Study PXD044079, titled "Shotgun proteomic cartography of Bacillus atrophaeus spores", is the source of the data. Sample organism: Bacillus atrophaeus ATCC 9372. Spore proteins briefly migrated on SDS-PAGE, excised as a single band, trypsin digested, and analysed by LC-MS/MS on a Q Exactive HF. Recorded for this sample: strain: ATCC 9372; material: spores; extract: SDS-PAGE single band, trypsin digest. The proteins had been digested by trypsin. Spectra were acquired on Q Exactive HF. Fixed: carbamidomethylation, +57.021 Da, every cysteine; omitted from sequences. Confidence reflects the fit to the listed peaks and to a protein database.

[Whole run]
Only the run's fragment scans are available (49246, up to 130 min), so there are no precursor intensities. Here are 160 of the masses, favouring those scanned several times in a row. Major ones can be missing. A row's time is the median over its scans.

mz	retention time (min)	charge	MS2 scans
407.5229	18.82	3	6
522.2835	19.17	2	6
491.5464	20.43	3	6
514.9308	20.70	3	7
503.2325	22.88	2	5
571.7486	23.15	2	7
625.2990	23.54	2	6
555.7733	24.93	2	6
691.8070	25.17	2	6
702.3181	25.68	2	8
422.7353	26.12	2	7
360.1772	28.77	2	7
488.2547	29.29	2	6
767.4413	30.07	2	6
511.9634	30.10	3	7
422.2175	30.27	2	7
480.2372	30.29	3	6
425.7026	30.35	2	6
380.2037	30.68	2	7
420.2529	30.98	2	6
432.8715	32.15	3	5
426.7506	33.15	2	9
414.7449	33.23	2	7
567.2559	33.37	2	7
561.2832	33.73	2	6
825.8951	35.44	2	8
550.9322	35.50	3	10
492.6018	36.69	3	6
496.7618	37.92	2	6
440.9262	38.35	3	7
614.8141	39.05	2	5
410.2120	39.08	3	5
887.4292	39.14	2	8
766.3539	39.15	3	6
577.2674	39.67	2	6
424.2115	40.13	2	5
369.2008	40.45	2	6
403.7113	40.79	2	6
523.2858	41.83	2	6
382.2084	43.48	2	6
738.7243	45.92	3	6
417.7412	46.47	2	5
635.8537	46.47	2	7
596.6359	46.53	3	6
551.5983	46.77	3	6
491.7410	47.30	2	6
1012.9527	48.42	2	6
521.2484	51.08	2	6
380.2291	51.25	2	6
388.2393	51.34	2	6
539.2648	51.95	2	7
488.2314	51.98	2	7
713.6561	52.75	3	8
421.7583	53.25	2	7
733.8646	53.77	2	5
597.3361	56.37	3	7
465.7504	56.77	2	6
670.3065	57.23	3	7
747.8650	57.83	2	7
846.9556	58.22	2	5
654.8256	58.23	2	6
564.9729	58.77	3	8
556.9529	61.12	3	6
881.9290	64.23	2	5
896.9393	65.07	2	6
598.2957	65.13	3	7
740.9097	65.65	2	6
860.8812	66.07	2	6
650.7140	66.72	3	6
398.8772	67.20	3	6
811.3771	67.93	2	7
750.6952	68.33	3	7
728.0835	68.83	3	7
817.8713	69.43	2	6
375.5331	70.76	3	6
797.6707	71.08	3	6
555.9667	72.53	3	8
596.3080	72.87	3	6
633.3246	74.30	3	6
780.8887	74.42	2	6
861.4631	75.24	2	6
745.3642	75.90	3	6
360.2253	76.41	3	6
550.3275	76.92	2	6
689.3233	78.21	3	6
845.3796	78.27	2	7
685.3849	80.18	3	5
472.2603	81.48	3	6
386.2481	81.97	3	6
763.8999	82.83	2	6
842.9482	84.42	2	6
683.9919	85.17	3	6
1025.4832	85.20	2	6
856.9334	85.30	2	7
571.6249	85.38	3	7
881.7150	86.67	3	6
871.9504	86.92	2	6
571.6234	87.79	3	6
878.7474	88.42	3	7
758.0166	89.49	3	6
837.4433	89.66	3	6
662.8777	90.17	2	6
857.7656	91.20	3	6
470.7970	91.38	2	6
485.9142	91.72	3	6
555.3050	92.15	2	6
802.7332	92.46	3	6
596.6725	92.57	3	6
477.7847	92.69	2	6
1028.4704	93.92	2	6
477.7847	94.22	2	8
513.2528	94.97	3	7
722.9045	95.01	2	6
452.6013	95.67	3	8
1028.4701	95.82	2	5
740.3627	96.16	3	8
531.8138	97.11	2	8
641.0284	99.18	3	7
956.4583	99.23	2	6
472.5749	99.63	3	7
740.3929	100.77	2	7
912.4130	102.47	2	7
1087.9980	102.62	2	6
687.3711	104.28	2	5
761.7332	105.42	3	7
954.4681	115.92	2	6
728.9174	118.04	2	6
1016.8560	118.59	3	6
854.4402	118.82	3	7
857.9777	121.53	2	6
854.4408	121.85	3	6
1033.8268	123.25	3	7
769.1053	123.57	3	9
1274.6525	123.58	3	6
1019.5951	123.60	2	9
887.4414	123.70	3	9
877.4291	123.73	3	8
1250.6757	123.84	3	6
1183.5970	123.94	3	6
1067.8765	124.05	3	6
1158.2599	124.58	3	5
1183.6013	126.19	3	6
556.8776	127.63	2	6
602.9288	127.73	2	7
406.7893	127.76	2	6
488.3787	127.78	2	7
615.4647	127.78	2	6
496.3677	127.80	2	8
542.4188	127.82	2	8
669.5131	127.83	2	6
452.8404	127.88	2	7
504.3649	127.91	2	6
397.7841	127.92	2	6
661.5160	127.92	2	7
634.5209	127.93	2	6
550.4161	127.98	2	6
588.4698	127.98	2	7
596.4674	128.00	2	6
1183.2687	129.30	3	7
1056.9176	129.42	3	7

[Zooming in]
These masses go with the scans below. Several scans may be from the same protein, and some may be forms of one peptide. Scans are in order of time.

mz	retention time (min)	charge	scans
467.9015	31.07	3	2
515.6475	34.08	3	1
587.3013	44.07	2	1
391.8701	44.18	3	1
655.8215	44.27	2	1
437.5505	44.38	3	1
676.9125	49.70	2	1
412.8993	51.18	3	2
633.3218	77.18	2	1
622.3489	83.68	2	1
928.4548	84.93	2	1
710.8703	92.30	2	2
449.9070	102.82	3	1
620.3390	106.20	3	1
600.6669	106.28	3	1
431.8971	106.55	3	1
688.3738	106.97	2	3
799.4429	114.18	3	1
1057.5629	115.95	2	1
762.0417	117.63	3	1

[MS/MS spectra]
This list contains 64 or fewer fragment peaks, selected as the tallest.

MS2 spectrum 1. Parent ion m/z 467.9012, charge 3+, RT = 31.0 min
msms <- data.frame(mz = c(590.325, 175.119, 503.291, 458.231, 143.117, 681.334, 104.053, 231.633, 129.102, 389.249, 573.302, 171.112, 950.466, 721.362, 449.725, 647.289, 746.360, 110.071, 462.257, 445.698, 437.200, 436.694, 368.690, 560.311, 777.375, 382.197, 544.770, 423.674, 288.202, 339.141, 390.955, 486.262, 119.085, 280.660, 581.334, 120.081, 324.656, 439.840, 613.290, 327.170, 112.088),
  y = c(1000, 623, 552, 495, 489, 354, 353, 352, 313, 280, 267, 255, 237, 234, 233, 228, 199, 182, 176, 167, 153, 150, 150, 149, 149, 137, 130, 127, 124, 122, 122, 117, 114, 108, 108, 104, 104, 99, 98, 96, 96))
Candidates:
* LNSHGTAMSNTLR	confident, 99%
Protein: Exporter (BATR1942_02105, A0ABM5LUN2)
Annotation: immonium M = 104.05 | immonium H = 110.07 | immonium R-NH3 = 112.09 | y1 = 175.12 | y2 = 288.20 | int. NSH = 339.14 | y3 = 389.25 | y4-NH3 = 486.26 | y4 = 503.29 | y5-NH3 = 573.30 | y5 = 590.33 | b7 = 681.33 | y6 = 721.36 | y9 = 950.47

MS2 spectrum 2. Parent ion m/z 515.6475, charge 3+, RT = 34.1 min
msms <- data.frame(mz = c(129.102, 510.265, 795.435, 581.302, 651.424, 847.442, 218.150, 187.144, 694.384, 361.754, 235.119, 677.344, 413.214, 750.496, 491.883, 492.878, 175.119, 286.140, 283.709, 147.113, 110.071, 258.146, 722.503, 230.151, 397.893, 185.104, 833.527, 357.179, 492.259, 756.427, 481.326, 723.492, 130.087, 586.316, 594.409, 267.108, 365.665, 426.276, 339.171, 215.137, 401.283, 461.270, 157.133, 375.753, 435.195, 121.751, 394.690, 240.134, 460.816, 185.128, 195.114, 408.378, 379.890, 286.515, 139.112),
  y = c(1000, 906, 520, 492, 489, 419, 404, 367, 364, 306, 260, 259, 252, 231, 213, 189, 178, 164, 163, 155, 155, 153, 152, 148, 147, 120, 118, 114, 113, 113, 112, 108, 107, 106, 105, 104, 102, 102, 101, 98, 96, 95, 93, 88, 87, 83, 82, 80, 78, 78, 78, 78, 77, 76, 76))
Candidates:
* KRPVIGVTLAPHEK	confident, 99%
Protein: PNPLA domain-containing protein (BATR1942_10570, A0ABM5LYP4)
Annotation: immonium H = 110.07 | y1-H2O = 129.10 | y1-NH3 = 130.09 | y1 = 147.11 | int. LA-CO = 157.13 | int. LA = 185.13 | int. TL-CO = 187.14 | int. TL = 215.14 | int. PH = 235.12 | y2-H2O = 258.15 | int. HE = 267.11 | b7^2 = 375.75 | y3 = 413.21 | b8^2 = 426.28 | int. APHE = 435.20 | b4 = 481.33 | y4-H2O = 492.26 | y4 = 510.27 | y5 = 581.30 | b5 = 594.41 | b6 = 651.42 | y6 = 694.38 | a7 = 722.50 | b7 = 750.50 | y7 = 795.44 | b8-H2O = 833.53
Likely co-fragmented peptide: TKEGVAIGLSEKDAK (3+, m/z 515.95): y2 = 218.15 | b2 = 230.15 | y4 = 461.27 | b6 = 586.32 | y6 = 677.34 | b8 = 756.43

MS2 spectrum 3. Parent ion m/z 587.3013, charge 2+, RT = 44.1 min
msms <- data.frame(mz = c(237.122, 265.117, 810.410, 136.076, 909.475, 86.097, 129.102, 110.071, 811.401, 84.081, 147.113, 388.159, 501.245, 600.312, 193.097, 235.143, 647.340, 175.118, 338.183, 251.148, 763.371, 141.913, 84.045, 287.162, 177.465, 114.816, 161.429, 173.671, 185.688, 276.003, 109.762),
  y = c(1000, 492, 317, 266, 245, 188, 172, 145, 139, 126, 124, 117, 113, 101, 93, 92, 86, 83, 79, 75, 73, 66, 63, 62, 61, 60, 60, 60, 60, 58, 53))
Candidates:
* TYVYSHIYK	confident, 99%
Protein: Exporter (BATR1942_02105, A0ABM5LUN2)
Annotation: immonium K-NH3 = 84.08 | immonium L/I = 86.10 | immonium H = 110.07 | y1-H2O = 129.10 | immonium Y = 136.08 | y1 = 147.11 | a2 = 237.12 | int. HI = 251.15 | b2 = 265.12 | int. SHI = 338.18 | int. YSH = 388.16 | int. YSHI = 501.25 | y5 = 647.34 | y6 = 810.41 | y7 = 909.48

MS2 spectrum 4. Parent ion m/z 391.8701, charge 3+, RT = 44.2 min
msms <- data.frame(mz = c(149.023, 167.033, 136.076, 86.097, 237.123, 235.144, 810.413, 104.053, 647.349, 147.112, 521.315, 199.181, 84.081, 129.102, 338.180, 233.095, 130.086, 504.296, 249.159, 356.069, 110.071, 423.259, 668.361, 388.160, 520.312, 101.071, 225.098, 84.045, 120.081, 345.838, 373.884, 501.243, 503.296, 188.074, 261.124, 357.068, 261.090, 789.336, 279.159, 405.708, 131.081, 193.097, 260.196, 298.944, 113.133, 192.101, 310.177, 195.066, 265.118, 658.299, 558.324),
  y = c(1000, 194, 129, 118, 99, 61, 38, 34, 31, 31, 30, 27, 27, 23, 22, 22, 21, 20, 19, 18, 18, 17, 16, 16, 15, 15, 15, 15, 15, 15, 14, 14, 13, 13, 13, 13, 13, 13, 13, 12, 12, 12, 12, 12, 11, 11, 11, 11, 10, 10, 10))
The same neutral mass as scan 3, at another charge and at about the same time. Recurring here: scan 3's b2, y1, y5 and y6.
Candidates:
* TYVYSHIYK	confident, 99%
Protein: Exporter (BATR1942_02105, A0ABM5LUN2)
Annotation: immonium K-NH3 = 84.08 | immonium L/I = 86.10 | immonium H = 110.07 | y1-H2O = 129.10 | y1-NH3 = 130.09 | immonium Y = 136.08 | y1 = 147.11 | a2 = 237.12 | b2 = 265.12 | y2 = 310.18 | int. SHI = 338.18 | int. YSH = 388.16 | y6^2 = 405.71 | y3 = 423.26 | int. YSHI = 501.24 | y5 = 647.35 | y6 = 810.41

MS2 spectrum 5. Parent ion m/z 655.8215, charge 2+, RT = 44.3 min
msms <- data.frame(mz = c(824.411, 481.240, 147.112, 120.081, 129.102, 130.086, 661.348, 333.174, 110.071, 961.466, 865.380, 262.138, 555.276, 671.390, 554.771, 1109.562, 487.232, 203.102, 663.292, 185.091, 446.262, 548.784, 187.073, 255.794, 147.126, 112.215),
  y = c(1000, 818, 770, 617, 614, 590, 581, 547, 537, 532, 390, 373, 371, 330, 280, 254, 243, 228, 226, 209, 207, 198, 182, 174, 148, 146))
Candidates:
* TTFHYSQIADK	confident, 99%
Protein: Exporter (BATR1942_02105, A0ABM5LUN2)
Annotation: immonium H = 110.07 | immonium F = 120.08 | y1-H2O = 129.10 | y1-NH3 = 130.09 | y1 = 147.11 | b2-H2O = 185.09 | b2 = 203.10 | y2 = 262.14 | y3 = 333.17 | y4 = 446.26 | y8^2 = 481.24 | b4 = 487.23 | y9^2 = 554.77 | y9^2 13C = 555.28 | y6 = 661.35 | y7 = 824.41 | b7 = 865.38 | y8 = 961.47

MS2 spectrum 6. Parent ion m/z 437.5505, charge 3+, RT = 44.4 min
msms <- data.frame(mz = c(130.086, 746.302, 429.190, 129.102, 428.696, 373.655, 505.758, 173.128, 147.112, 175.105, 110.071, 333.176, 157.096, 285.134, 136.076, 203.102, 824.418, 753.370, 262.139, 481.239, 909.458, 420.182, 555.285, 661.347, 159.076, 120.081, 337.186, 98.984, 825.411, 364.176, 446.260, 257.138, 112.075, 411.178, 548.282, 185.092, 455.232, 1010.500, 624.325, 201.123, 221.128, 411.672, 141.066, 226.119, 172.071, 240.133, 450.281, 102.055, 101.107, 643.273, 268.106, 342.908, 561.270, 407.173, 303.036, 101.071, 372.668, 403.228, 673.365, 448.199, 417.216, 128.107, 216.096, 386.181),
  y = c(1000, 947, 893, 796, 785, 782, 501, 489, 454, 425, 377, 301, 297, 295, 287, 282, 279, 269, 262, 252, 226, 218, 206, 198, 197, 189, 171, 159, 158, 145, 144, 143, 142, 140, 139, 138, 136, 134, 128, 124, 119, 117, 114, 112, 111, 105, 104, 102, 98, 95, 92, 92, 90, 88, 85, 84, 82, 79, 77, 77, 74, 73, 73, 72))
The same neutral mass as scan 5, in a different charge state and at about the same time. The peaks in common include that scan's b2, y1, y2, y3, y4, y6, y7 and y8^2.
Candidates:
* TTFHYSQIADK	confident, 99%
Protein: Exporter (BATR1942_02105, A0ABM5LUN2)
Annotation: immonium Q = 101.07 | immonium K = 101.11 | immonium H = 110.07 | immonium F = 120.08 | y1-H2O = 129.10 | y1-NH3 = 130.09 | immonium Y = 136.08 | y1 = 147.11 | a2 = 175.11 | b2-H2O = 185.09 | b2 = 203.10 | y2 = 262.14 | y3 = 333.18 | int. TFH = 386.18 | y4 = 446.26 | int. FHY = 448.20 | y8^2 = 481.24 | y6 = 661.35 | y7 = 824.42

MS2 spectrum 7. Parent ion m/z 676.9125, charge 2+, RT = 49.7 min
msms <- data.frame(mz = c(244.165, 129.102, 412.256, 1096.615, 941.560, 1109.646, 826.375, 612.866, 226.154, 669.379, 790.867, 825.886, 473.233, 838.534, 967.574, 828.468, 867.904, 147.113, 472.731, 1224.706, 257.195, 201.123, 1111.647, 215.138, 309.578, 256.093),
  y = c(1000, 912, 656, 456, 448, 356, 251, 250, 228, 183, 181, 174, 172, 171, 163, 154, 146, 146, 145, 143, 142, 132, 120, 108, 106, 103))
Candidates:
* KKEELSLLPAPK	confident, 99%
Protein: Exporter (BATR1942_02105, A0ABM5LUN2)
Annotation: y1-H2O = 129.10 | y1 = 147.11 | int. LS = 201.12 | y2-H2O = 226.15 | y2 = 244.17 | b2 = 257.20 | y4 = 412.26 | y11^2 = 612.87 | b7 = 828.47 | y8 = 838.53 | b8 = 941.56 | y9 = 967.57 | y10 = 1096.62 | b10 = 1109.65 | y11 = 1224.71

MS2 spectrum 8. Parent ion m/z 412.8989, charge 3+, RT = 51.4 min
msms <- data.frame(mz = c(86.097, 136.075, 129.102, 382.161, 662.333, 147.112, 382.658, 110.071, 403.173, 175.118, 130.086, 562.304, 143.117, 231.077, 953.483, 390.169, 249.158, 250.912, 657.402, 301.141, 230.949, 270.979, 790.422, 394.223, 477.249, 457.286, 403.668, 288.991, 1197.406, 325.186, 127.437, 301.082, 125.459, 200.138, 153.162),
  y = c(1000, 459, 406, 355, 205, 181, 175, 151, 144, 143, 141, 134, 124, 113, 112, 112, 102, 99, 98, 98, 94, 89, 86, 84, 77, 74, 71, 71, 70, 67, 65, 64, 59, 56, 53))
Candidates:
* LGLYKGDTLEK	confident, 99%
Protein: PNPLA domain-containing protein (BATR1942_10570, A0ABM5LYP4)
Annotation: immonium L/I = 86.10 | y1-H2O = 129.10 | y1-NH3 = 130.09 | immonium Y = 136.08 | a2 = 143.12 | y1 = 147.11 | y8^2 = 477.25 | y10^2 = 562.30 | y6 = 662.33 | y7 = 790.42 | y8 = 953.48

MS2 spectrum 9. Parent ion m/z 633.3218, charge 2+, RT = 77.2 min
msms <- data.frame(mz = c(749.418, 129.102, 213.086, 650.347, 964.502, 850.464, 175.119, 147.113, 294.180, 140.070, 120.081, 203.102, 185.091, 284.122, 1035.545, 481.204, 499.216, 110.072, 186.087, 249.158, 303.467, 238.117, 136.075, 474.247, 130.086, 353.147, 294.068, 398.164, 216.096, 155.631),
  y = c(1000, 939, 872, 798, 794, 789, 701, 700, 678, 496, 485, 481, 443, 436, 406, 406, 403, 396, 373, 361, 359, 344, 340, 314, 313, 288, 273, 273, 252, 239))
Candidates:
* ETANTVNELFK	confident, 99%
Protein: DUF2624 domain-containing protein (BATR1942_10870, A0ABM5LZ27)
Annotation: immonium F = 120.08 | y1-H2O = 129.10 | y1-NH3 = 130.09 | y1 = 147.11 | int. AN = 186.09 | a2 = 203.10 | b2-H2O = 213.09 | int. NT = 216.10 | b3-H2O = 284.12 | y2 = 294.18 | b4-H2O = 398.16 | y8-NH3^2 = 474.25 | b5-H2O = 499.22 | y5 = 650.35 | y6 = 749.42 | y7 = 850.46 | y8 = 964.50 | y9 = 1035.55

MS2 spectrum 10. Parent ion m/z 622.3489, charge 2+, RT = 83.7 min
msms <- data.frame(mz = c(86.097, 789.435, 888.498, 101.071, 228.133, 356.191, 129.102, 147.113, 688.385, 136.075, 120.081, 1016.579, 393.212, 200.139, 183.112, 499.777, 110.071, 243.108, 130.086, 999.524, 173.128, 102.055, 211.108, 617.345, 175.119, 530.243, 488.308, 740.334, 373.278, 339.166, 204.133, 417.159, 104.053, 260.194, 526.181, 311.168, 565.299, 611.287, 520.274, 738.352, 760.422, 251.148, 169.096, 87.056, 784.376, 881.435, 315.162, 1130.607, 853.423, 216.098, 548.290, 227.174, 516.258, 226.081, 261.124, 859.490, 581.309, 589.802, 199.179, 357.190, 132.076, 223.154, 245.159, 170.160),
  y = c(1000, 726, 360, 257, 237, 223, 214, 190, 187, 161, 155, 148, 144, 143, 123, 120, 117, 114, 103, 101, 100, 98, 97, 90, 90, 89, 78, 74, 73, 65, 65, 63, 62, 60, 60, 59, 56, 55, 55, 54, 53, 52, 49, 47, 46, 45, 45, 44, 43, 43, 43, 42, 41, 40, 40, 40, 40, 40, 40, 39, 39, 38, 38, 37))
Candidates:
* LNQVTAEDLLK	confident, 99%
Protein: DUF2624 domain-containing protein (BATR1942_10870, A0ABM5LZ27)
Annotation: immonium L/I = 86.10 | immonium N = 87.06 | immonium Q = 101.07 | immonium E = 102.06 | y1-H2O = 129.10 | y1-NH3 = 130.09 | y1 = 147.11 | int. LL-CO = 199.18 | a2 = 200.14 | b2-NH3 = 211.11 | int. LL = 227.17 | b2 = 228.13 | int. NQ = 243.11 | y2 = 260.19 | b3-NH3 = 339.17 | b3 = 356.19 | y3 = 373.28 | int. TAED = 417.16 | y4 = 488.31 | y9-H2O^2 = 499.78 | y5 = 617.35 | y6 = 688.39 | y7 = 789.44 | y8 = 888.50 | y9-NH3 = 999.52 | y9 = 1016.58 | y10 = 1130.61

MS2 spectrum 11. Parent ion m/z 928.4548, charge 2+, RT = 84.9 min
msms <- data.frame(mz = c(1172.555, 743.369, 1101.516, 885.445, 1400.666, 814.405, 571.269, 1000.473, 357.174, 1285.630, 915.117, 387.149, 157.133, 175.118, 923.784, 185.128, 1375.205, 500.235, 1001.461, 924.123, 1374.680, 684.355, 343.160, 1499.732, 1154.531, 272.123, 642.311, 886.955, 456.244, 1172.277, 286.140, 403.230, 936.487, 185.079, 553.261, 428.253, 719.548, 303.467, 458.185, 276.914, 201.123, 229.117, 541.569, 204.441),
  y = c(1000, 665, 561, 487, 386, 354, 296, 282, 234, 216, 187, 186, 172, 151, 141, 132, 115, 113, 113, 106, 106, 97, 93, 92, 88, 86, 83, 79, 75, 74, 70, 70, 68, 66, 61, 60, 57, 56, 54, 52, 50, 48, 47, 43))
Candidates:
* AIGDVDIATDAAPNEVER	confident, 99%
Protein: CCA-adding enzyme (cca, A0ABN3ZEX5)
Annotation: a2 = 157.13 | y1 = 175.12 | b2 = 185.13 | int. DI-CO = 201.12 | int. DI = 229.12 | int. GDV = 272.12 | int. IGD = 286.14 | int. NEV = 343.16 | b4 = 357.17 | int. GDVD = 387.15 | y3 = 403.23 | a5 = 428.25 | b5 = 456.24 | b6-H2O = 553.26 | b6 = 571.27 | b7 = 684.36 | y6 = 743.37 | y7 = 814.41 | y8 = 885.45 | y9 = 1000.47 | y10 = 1101.52 | y11-H2O = 1154.53 | y11 = 1172.56 | y12 = 1285.63 | y13 = 1400.67 | y14 = 1499.73

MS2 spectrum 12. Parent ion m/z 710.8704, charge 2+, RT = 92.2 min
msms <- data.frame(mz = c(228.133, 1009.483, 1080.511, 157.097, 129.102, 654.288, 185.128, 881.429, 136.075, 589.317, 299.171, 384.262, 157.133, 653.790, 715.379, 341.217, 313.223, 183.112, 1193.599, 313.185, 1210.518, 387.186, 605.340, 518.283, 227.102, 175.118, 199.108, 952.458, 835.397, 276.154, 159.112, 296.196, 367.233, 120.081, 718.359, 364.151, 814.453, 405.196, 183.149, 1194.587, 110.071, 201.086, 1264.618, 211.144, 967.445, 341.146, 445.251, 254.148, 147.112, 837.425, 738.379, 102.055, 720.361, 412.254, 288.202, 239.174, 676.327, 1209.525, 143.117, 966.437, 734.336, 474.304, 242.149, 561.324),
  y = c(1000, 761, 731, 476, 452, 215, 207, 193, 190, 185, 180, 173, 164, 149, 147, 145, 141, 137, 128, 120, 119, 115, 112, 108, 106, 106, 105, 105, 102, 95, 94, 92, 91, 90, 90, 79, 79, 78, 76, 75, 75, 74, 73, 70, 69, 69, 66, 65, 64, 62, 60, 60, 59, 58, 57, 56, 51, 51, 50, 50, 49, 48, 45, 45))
Candidates:
* GVALAGAYEALEEK	confident, 99%
Protein: PNPLA domain-containing protein (BATR1942_10570, A0ABM5LYP4)
Annotation: immonium E = 102.06 | a2 = 129.10 | immonium Y = 136.08 | y1 = 147.11 | b2 = 157.10 | int. AL-CO = 157.13 | int. AL = 185.13 | int. EA = 201.09 | b3 = 228.13 | int. LAG = 242.15 | y2 = 276.15 | int. ALAG = 313.19 | a4 = 313.22 | b4 = 341.22 | int. AYE = 364.15 | a5 = 384.26 | y3-H2O = 387.19 | y3 = 405.20 | b5 = 412.25 | y4 = 518.28 | y5 = 589.32 | y6 = 718.36 | y7 = 881.43 | y8 = 952.46 | y9 = 1009.48 | y10 = 1080.51 | y11 = 1193.60

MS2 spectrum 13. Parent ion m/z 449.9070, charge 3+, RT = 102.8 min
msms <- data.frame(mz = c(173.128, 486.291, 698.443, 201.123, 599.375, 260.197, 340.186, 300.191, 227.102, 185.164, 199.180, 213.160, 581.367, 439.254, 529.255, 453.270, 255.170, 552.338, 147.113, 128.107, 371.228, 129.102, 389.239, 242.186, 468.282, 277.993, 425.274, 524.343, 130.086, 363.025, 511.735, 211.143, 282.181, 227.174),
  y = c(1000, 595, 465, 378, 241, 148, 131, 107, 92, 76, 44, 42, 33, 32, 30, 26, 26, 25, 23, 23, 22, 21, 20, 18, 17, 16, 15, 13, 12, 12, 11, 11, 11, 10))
Candidates: no confident match

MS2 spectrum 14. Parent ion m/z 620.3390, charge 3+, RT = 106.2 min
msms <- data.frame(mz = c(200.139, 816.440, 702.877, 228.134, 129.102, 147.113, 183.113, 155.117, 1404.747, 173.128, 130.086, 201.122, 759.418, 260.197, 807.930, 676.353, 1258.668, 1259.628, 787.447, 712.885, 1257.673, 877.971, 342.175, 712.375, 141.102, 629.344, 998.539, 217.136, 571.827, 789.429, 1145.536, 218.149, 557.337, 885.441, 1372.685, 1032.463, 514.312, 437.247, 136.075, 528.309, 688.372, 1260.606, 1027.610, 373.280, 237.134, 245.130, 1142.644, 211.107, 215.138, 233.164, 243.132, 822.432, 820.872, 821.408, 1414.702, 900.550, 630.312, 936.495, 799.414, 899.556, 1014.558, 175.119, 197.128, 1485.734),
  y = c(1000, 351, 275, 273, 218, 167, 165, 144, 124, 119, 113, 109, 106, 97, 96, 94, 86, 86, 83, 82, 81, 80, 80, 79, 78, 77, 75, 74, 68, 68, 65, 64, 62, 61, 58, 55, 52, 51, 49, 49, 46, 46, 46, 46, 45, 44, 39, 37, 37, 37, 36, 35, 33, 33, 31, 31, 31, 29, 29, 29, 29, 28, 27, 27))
Candidates:
* NINIFDDQERLQLLK	confident, 99%
Protein: DUF2624 domain-containing protein (BATR1942_10870, A0ABM5LZ27)
Annotation: y1-H2O = 129.10 | y1-NH3 = 130.09 | y1 = 147.11 | a2 = 200.14 | b2-NH3 = 211.11 | b2 = 228.13 | y2 = 260.20 | b3 = 342.18 | y3 = 373.28 | b4-H2O = 437.25 | y8^2 = 514.31 | y9^2 = 571.83 | y10^2 = 629.34 | y11^2 = 702.88 | y12^2 = 759.42 | y13-NH3^2 = 807.93 | y13^2 = 816.44 | y7 = 899.56 | y8 = 1027.61 | y9 = 1142.64 | y10 = 1257.67 | y10 13C = 1258.67 | y11 = 1404.75

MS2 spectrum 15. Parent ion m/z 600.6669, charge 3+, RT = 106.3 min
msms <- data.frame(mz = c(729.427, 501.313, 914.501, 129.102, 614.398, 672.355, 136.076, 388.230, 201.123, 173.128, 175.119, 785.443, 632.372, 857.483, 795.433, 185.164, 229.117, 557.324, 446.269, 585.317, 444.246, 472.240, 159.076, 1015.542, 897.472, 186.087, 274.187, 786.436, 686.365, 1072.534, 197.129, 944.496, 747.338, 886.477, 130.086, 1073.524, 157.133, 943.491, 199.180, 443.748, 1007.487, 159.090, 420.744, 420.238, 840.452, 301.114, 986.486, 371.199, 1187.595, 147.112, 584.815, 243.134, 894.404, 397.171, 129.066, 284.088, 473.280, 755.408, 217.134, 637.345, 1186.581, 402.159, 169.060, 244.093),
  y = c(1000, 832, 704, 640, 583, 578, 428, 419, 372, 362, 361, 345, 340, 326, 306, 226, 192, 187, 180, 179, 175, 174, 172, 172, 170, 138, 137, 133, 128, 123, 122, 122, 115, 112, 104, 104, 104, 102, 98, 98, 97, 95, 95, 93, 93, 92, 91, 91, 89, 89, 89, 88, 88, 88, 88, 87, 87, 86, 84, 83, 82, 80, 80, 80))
Candidates:
* SLKDLDITGQDLLNVR	confident, 99%
Protein: CCA-adding enzyme (cca, A0ABN3ZEX5)
Annotation: int. TG = 159.08 | a2 = 173.13 | y1 = 175.12 | int. GQ = 186.09 | b2 = 201.12 | int. DL = 229.12 | int. QD = 244.09 | y2 = 274.19 | int. GQD = 301.11 | y3-NH3 = 371.20 | y3 = 388.23 | int. TGQD = 402.16 | y7-H2O^2 = 420.24 | y7-H2O^2 13C = 420.74 | b8^2 = 443.75 | b4 = 444.25 | int. KDLD = 472.24 | y4 = 501.31 | b5 = 557.32 | y5 = 614.40 | b6 = 672.36 | y6 = 729.43 | b7 = 785.44 | y7-NH3 = 840.45 | y7 = 857.48 | b8 = 886.48 | y8-NH3 = 897.47 | y8 = 914.50 | b9 = 943.49 | b9 13C = 944.50 | y9 = 1015.54 | b11 = 1186.58 | b11 13C = 1187.60

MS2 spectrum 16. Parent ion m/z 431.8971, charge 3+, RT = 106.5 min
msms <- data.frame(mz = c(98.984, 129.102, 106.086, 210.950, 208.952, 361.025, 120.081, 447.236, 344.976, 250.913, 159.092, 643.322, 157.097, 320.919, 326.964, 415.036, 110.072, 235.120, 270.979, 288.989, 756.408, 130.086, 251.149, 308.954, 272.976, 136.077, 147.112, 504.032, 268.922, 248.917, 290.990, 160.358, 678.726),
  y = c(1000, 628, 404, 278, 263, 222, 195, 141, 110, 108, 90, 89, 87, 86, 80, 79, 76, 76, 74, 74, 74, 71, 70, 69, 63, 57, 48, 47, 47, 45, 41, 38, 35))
Candidates:
* GVFPHLYFWK	confident, 99%
Protein: YuiH (BATR1942_13840, A0ABN3ZCE4)
Annotation: immonium H = 110.07 | immonium F = 120.08 | a2 = 129.10 | y1-NH3 = 130.09 | immonium Y = 136.08 | y1 = 147.11 | b2 = 157.10 | immonium W = 159.09 | y6^2 = 447.24 | y4 = 643.32 | y5 = 756.41

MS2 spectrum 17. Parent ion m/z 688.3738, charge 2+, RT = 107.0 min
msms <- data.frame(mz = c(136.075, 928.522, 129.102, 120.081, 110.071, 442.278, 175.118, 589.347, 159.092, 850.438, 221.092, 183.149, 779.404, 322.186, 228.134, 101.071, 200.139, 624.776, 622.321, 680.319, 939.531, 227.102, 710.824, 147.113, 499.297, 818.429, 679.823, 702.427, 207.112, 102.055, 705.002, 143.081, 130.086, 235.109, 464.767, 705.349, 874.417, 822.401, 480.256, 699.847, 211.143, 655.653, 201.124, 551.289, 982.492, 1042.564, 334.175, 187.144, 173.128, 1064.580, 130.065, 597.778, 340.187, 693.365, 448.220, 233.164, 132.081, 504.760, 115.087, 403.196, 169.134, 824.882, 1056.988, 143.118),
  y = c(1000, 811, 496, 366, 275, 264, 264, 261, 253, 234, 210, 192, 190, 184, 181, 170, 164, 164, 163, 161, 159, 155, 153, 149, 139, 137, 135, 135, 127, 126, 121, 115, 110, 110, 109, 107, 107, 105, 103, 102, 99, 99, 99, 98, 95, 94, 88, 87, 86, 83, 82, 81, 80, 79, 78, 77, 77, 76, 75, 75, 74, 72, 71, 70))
Candidates:
* YGLNPELFPVAR	confident, 99%
Protein: PNPLA domain-containing protein (BATR1942_10570, A0ABM5LYP4)
Annotation: immonium E = 102.06 | immonium F = 120.08 | immonium Y = 136.08 | y1 = 175.12 | b2 = 221.09 | b3 = 334.18 | int. PEL = 340.19 | y4 = 442.28 | b4 = 448.22 | y8^2 = 464.77 | y5 = 589.35 | y6 = 702.43 | y8 = 928.52 | y9 = 1042.56

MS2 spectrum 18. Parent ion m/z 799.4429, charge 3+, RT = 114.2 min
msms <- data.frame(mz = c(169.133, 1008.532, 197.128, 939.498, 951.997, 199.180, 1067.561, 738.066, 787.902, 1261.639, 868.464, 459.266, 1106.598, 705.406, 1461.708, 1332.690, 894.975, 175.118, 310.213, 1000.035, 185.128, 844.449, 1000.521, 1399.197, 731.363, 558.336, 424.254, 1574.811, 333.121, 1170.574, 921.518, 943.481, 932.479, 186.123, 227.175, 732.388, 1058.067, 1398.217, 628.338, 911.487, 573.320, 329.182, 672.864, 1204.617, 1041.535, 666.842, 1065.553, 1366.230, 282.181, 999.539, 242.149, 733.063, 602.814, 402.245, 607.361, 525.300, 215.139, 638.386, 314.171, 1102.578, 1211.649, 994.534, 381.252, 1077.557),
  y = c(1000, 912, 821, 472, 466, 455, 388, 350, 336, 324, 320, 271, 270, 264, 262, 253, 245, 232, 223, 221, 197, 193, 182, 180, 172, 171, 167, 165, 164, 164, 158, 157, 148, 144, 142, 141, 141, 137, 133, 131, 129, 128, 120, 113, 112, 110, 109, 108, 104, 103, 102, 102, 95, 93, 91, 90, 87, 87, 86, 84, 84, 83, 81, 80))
Candidates:
* ALPVLNTLIEAGHQAYFVGGAVR	confident, 99%
Protein: CCA-adding enzyme (cca, A0ABN3ZEX5)
Annotation: int. PV-CO = 169.13 | y1 = 175.12 | b2 = 185.13 | int. PV = 197.13 | int. LI-CO = 199.18 | int. TL = 215.14 | int. LI = 227.18 | b3 = 282.18 | int. LPV = 310.21 | int. IEA = 314.17 | int. LNT = 329.18 | b4 = 381.25 | y4 = 402.25 | int. PVLN = 424.25 | y5 = 459.27 | int. PVLNT = 525.30 | y6 = 558.34 | y11^2 = 602.81 | int. PVLNTL = 638.39 | y13^2 = 666.84 | y7 = 705.41 | y14^2 = 731.36 | y21^3 = 738.07 | y15^2 = 787.90 | y16^2 = 844.45 | y8 = 868.46 | y17^2 = 894.98 | b17-NH3^2 = 911.49 | y9 = 939.50 | y18-NH3^2 = 943.48 | y18^2 = 952.00 | y19-H2O^2 = 999.54 | y19-H2O^2 13C = 1000.04 | y19^2 = 1008.53 | y20^2 = 1058.07 | y10 = 1067.56 | y21^2 = 1106.60 | y11 = 1204.62 | y12 = 1261.64 | y13 = 1332.69 | y14 = 1461.71 | y15 = 1574.81

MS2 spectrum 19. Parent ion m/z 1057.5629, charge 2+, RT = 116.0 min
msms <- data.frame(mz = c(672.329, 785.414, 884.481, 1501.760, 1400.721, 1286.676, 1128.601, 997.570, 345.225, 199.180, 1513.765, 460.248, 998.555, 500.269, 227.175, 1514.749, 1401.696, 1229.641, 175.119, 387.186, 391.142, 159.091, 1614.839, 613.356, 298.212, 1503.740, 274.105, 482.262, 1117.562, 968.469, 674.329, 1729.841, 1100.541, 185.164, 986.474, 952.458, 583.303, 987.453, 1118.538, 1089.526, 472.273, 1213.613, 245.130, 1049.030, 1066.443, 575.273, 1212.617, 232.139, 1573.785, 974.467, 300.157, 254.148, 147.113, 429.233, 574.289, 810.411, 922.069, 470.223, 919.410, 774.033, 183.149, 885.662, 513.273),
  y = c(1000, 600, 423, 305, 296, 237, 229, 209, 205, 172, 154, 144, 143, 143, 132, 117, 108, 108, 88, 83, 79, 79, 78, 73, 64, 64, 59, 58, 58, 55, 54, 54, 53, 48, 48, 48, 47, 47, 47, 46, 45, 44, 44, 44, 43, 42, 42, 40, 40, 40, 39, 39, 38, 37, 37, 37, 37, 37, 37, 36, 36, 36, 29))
Candidates:
* LIASDLTNGTMIVLPDDLGR	confident, 99%
Protein: PNPLA domain-containing protein (BATR1942_10570, A0ABM5LYP4)
Annotation: y1 = 175.12 | a2 = 199.18 | b2 = 227.18 | y2 = 232.14 | int. MI = 245.13 | int. ASD = 274.11 | b3 = 298.21 | y3 = 345.23 | int. IASD = 387.19 | y4 = 460.25 | a5 = 472.27 | b5-H2O = 482.26 | b5 = 500.27 | y5 = 575.27 | b6 = 613.36 | y6 = 672.33 | y7 = 785.41 | y8 = 884.48 | y9 = 997.57 | parent-NH3^2 = 1049.03 | b11-NH3 = 1100.54 | b11 = 1117.56 | y10 = 1128.60 | b12-H2O = 1212.62 | b12-NH3 = 1213.61 | y11 = 1229.64 | y12 = 1286.68 | y13 = 1400.72 | y14 = 1501.76 | y15 = 1614.84

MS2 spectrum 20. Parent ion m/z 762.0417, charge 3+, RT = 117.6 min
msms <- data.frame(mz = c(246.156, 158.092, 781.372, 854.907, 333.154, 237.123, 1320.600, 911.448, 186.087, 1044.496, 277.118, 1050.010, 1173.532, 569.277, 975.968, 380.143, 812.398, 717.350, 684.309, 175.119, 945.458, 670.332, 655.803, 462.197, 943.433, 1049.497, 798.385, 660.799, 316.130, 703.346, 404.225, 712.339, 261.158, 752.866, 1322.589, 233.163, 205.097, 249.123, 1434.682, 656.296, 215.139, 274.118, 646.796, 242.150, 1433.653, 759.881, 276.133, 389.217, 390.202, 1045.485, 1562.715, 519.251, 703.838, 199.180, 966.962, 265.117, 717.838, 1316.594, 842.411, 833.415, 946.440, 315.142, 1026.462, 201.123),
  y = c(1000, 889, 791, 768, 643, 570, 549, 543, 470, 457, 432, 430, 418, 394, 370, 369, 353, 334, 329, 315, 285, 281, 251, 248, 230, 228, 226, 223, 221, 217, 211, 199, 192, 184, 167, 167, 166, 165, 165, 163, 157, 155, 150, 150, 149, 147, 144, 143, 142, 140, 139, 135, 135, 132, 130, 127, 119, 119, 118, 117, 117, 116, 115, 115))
Candidates:
* NAFELFGALFETMKDAHDAR via the M+1 peak	fairly confident, 90%
Protein: PNPLA domain-containing protein (BATR1942_10570, A0ABM5LYP4)
Annotation: a2 = 158.09 | y1 = 175.12 | b2 = 186.09 | int. FG = 205.10 | int. LF-CO = 233.16 | int. GAL = 242.15 | y2 = 246.16 | int. FE-CO = 249.12 | int. LF = 261.16 | y5-H2O^2 = 276.13 | int. FE = 277.12 | b3-H2O = 315.14 | b3-NH3 = 316.13 | b3 = 333.15 | int. LFGA = 389.22 | int. FEL = 390.20 | b4 = 462.20 | y5 = 569.28 | y11^2 = 660.80 | y6 = 684.31 | y12^2 = 717.35 | y13^2 = 752.87 | y14^2 = 781.37 | y7 = 812.40 | y15^2 = 854.91 | y16^2 = 911.45 | y8 = 943.43 | y17-H2O^2 = 966.96 | y17^2 = 975.97 | y9-H2O = 1026.46 | y9 = 1044.50 | y18^2 = 1049.50 | y10 = 1173.53 | y11 = 1320.60

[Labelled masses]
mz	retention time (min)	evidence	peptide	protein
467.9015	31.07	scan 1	LNSHGTAMSNTLR	Exporter (A0ABM5LUN2)
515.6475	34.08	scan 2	KRPVIGVTLAPHEK	PNPLA domain-containing protein (A0ABM5LYP4)
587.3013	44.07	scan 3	TYVYSHIYK	Exporter (A0ABM5LUN2)
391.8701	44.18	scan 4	TYVYSHIYK	Exporter (A0ABM5LUN2)
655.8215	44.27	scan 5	TTFHYSQIADK	Exporter (A0ABM5LUN2)
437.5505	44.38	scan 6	TTFHYSQIADK	Exporter (A0ABM5LUN2)
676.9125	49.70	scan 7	KKEELSLLPAPK	Exporter (A0ABM5LUN2)
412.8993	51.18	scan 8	LGLYKGDTLEK	PNPLA domain-containing protein (A0ABM5LYP4)
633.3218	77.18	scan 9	ETANTVNELFK	DUF2624 domain-containing protein (A0ABM5LZ27)
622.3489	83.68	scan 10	LNQVTAEDLLK	DUF2624 domain-containing protein (A0ABM5LZ27)
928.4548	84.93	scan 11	AIGDVDIATDAAPNEVER	cca
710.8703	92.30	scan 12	GVALAGAYEALEEK	PNPLA domain-containing protein (A0ABM5LYP4)
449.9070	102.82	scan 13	unlabelled	-
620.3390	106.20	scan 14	NINIFDDQERLQLLK	DUF2624 domain-containing protein (A0ABM5LZ27)
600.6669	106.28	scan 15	SLKDLDITGQDLLNVR	cca
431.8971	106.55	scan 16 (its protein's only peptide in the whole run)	GVFPHLYFWK	YuiH (A0ABN3ZCE4) (rests on one peptide)
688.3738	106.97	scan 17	YGLNPELFPVAR	PNPLA domain-containing protein (A0ABM5LYP4)
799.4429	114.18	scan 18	ALPVLNTLIEAGHQAYFVGGAVR	cca
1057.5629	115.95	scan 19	LIASDLTNGTMIVLPDDLGR	PNPLA domain-containing protein (A0ABM5LYP4)
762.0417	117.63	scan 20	NAFELFGALFETMKDAHDAR via the M+1 peak	PNPLA domain-containing protein (A0ABM5LYP4)

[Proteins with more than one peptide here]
- Scans 1, 3, 4, 5, 6 and 7: 4 peptides of Exporter (BATR1942_02105, A0ABM5LUN2). These scans cover residues 393-405, 424-434, 466-474 and 520-531 of its 536 residues.
- Scans 2, 8, 12, 17, 19 and 20: 6 peptides of PNPLA domain-containing protein (BATR1942_10570, A0ABM5LYP4). These scans cover residues 14-27, 90-100, 124-155, 200-213 and 222-241 of its 291 residues.
- Scans 9, 10 and 14: 3 peptides of DUF2624 domain-containing protein (BATR1942_10870, A0ABM5LZ27). These scans cover residues 12-22, 47-61 and 70-80 of its 84 residues.
- Scans 11, 15 and 18: 3 peptides of CCA-adding enzyme (cca, A0ABN3ZEX5). These scans cover residues 8-30, 37-54 and 341-356 of its 397 residues.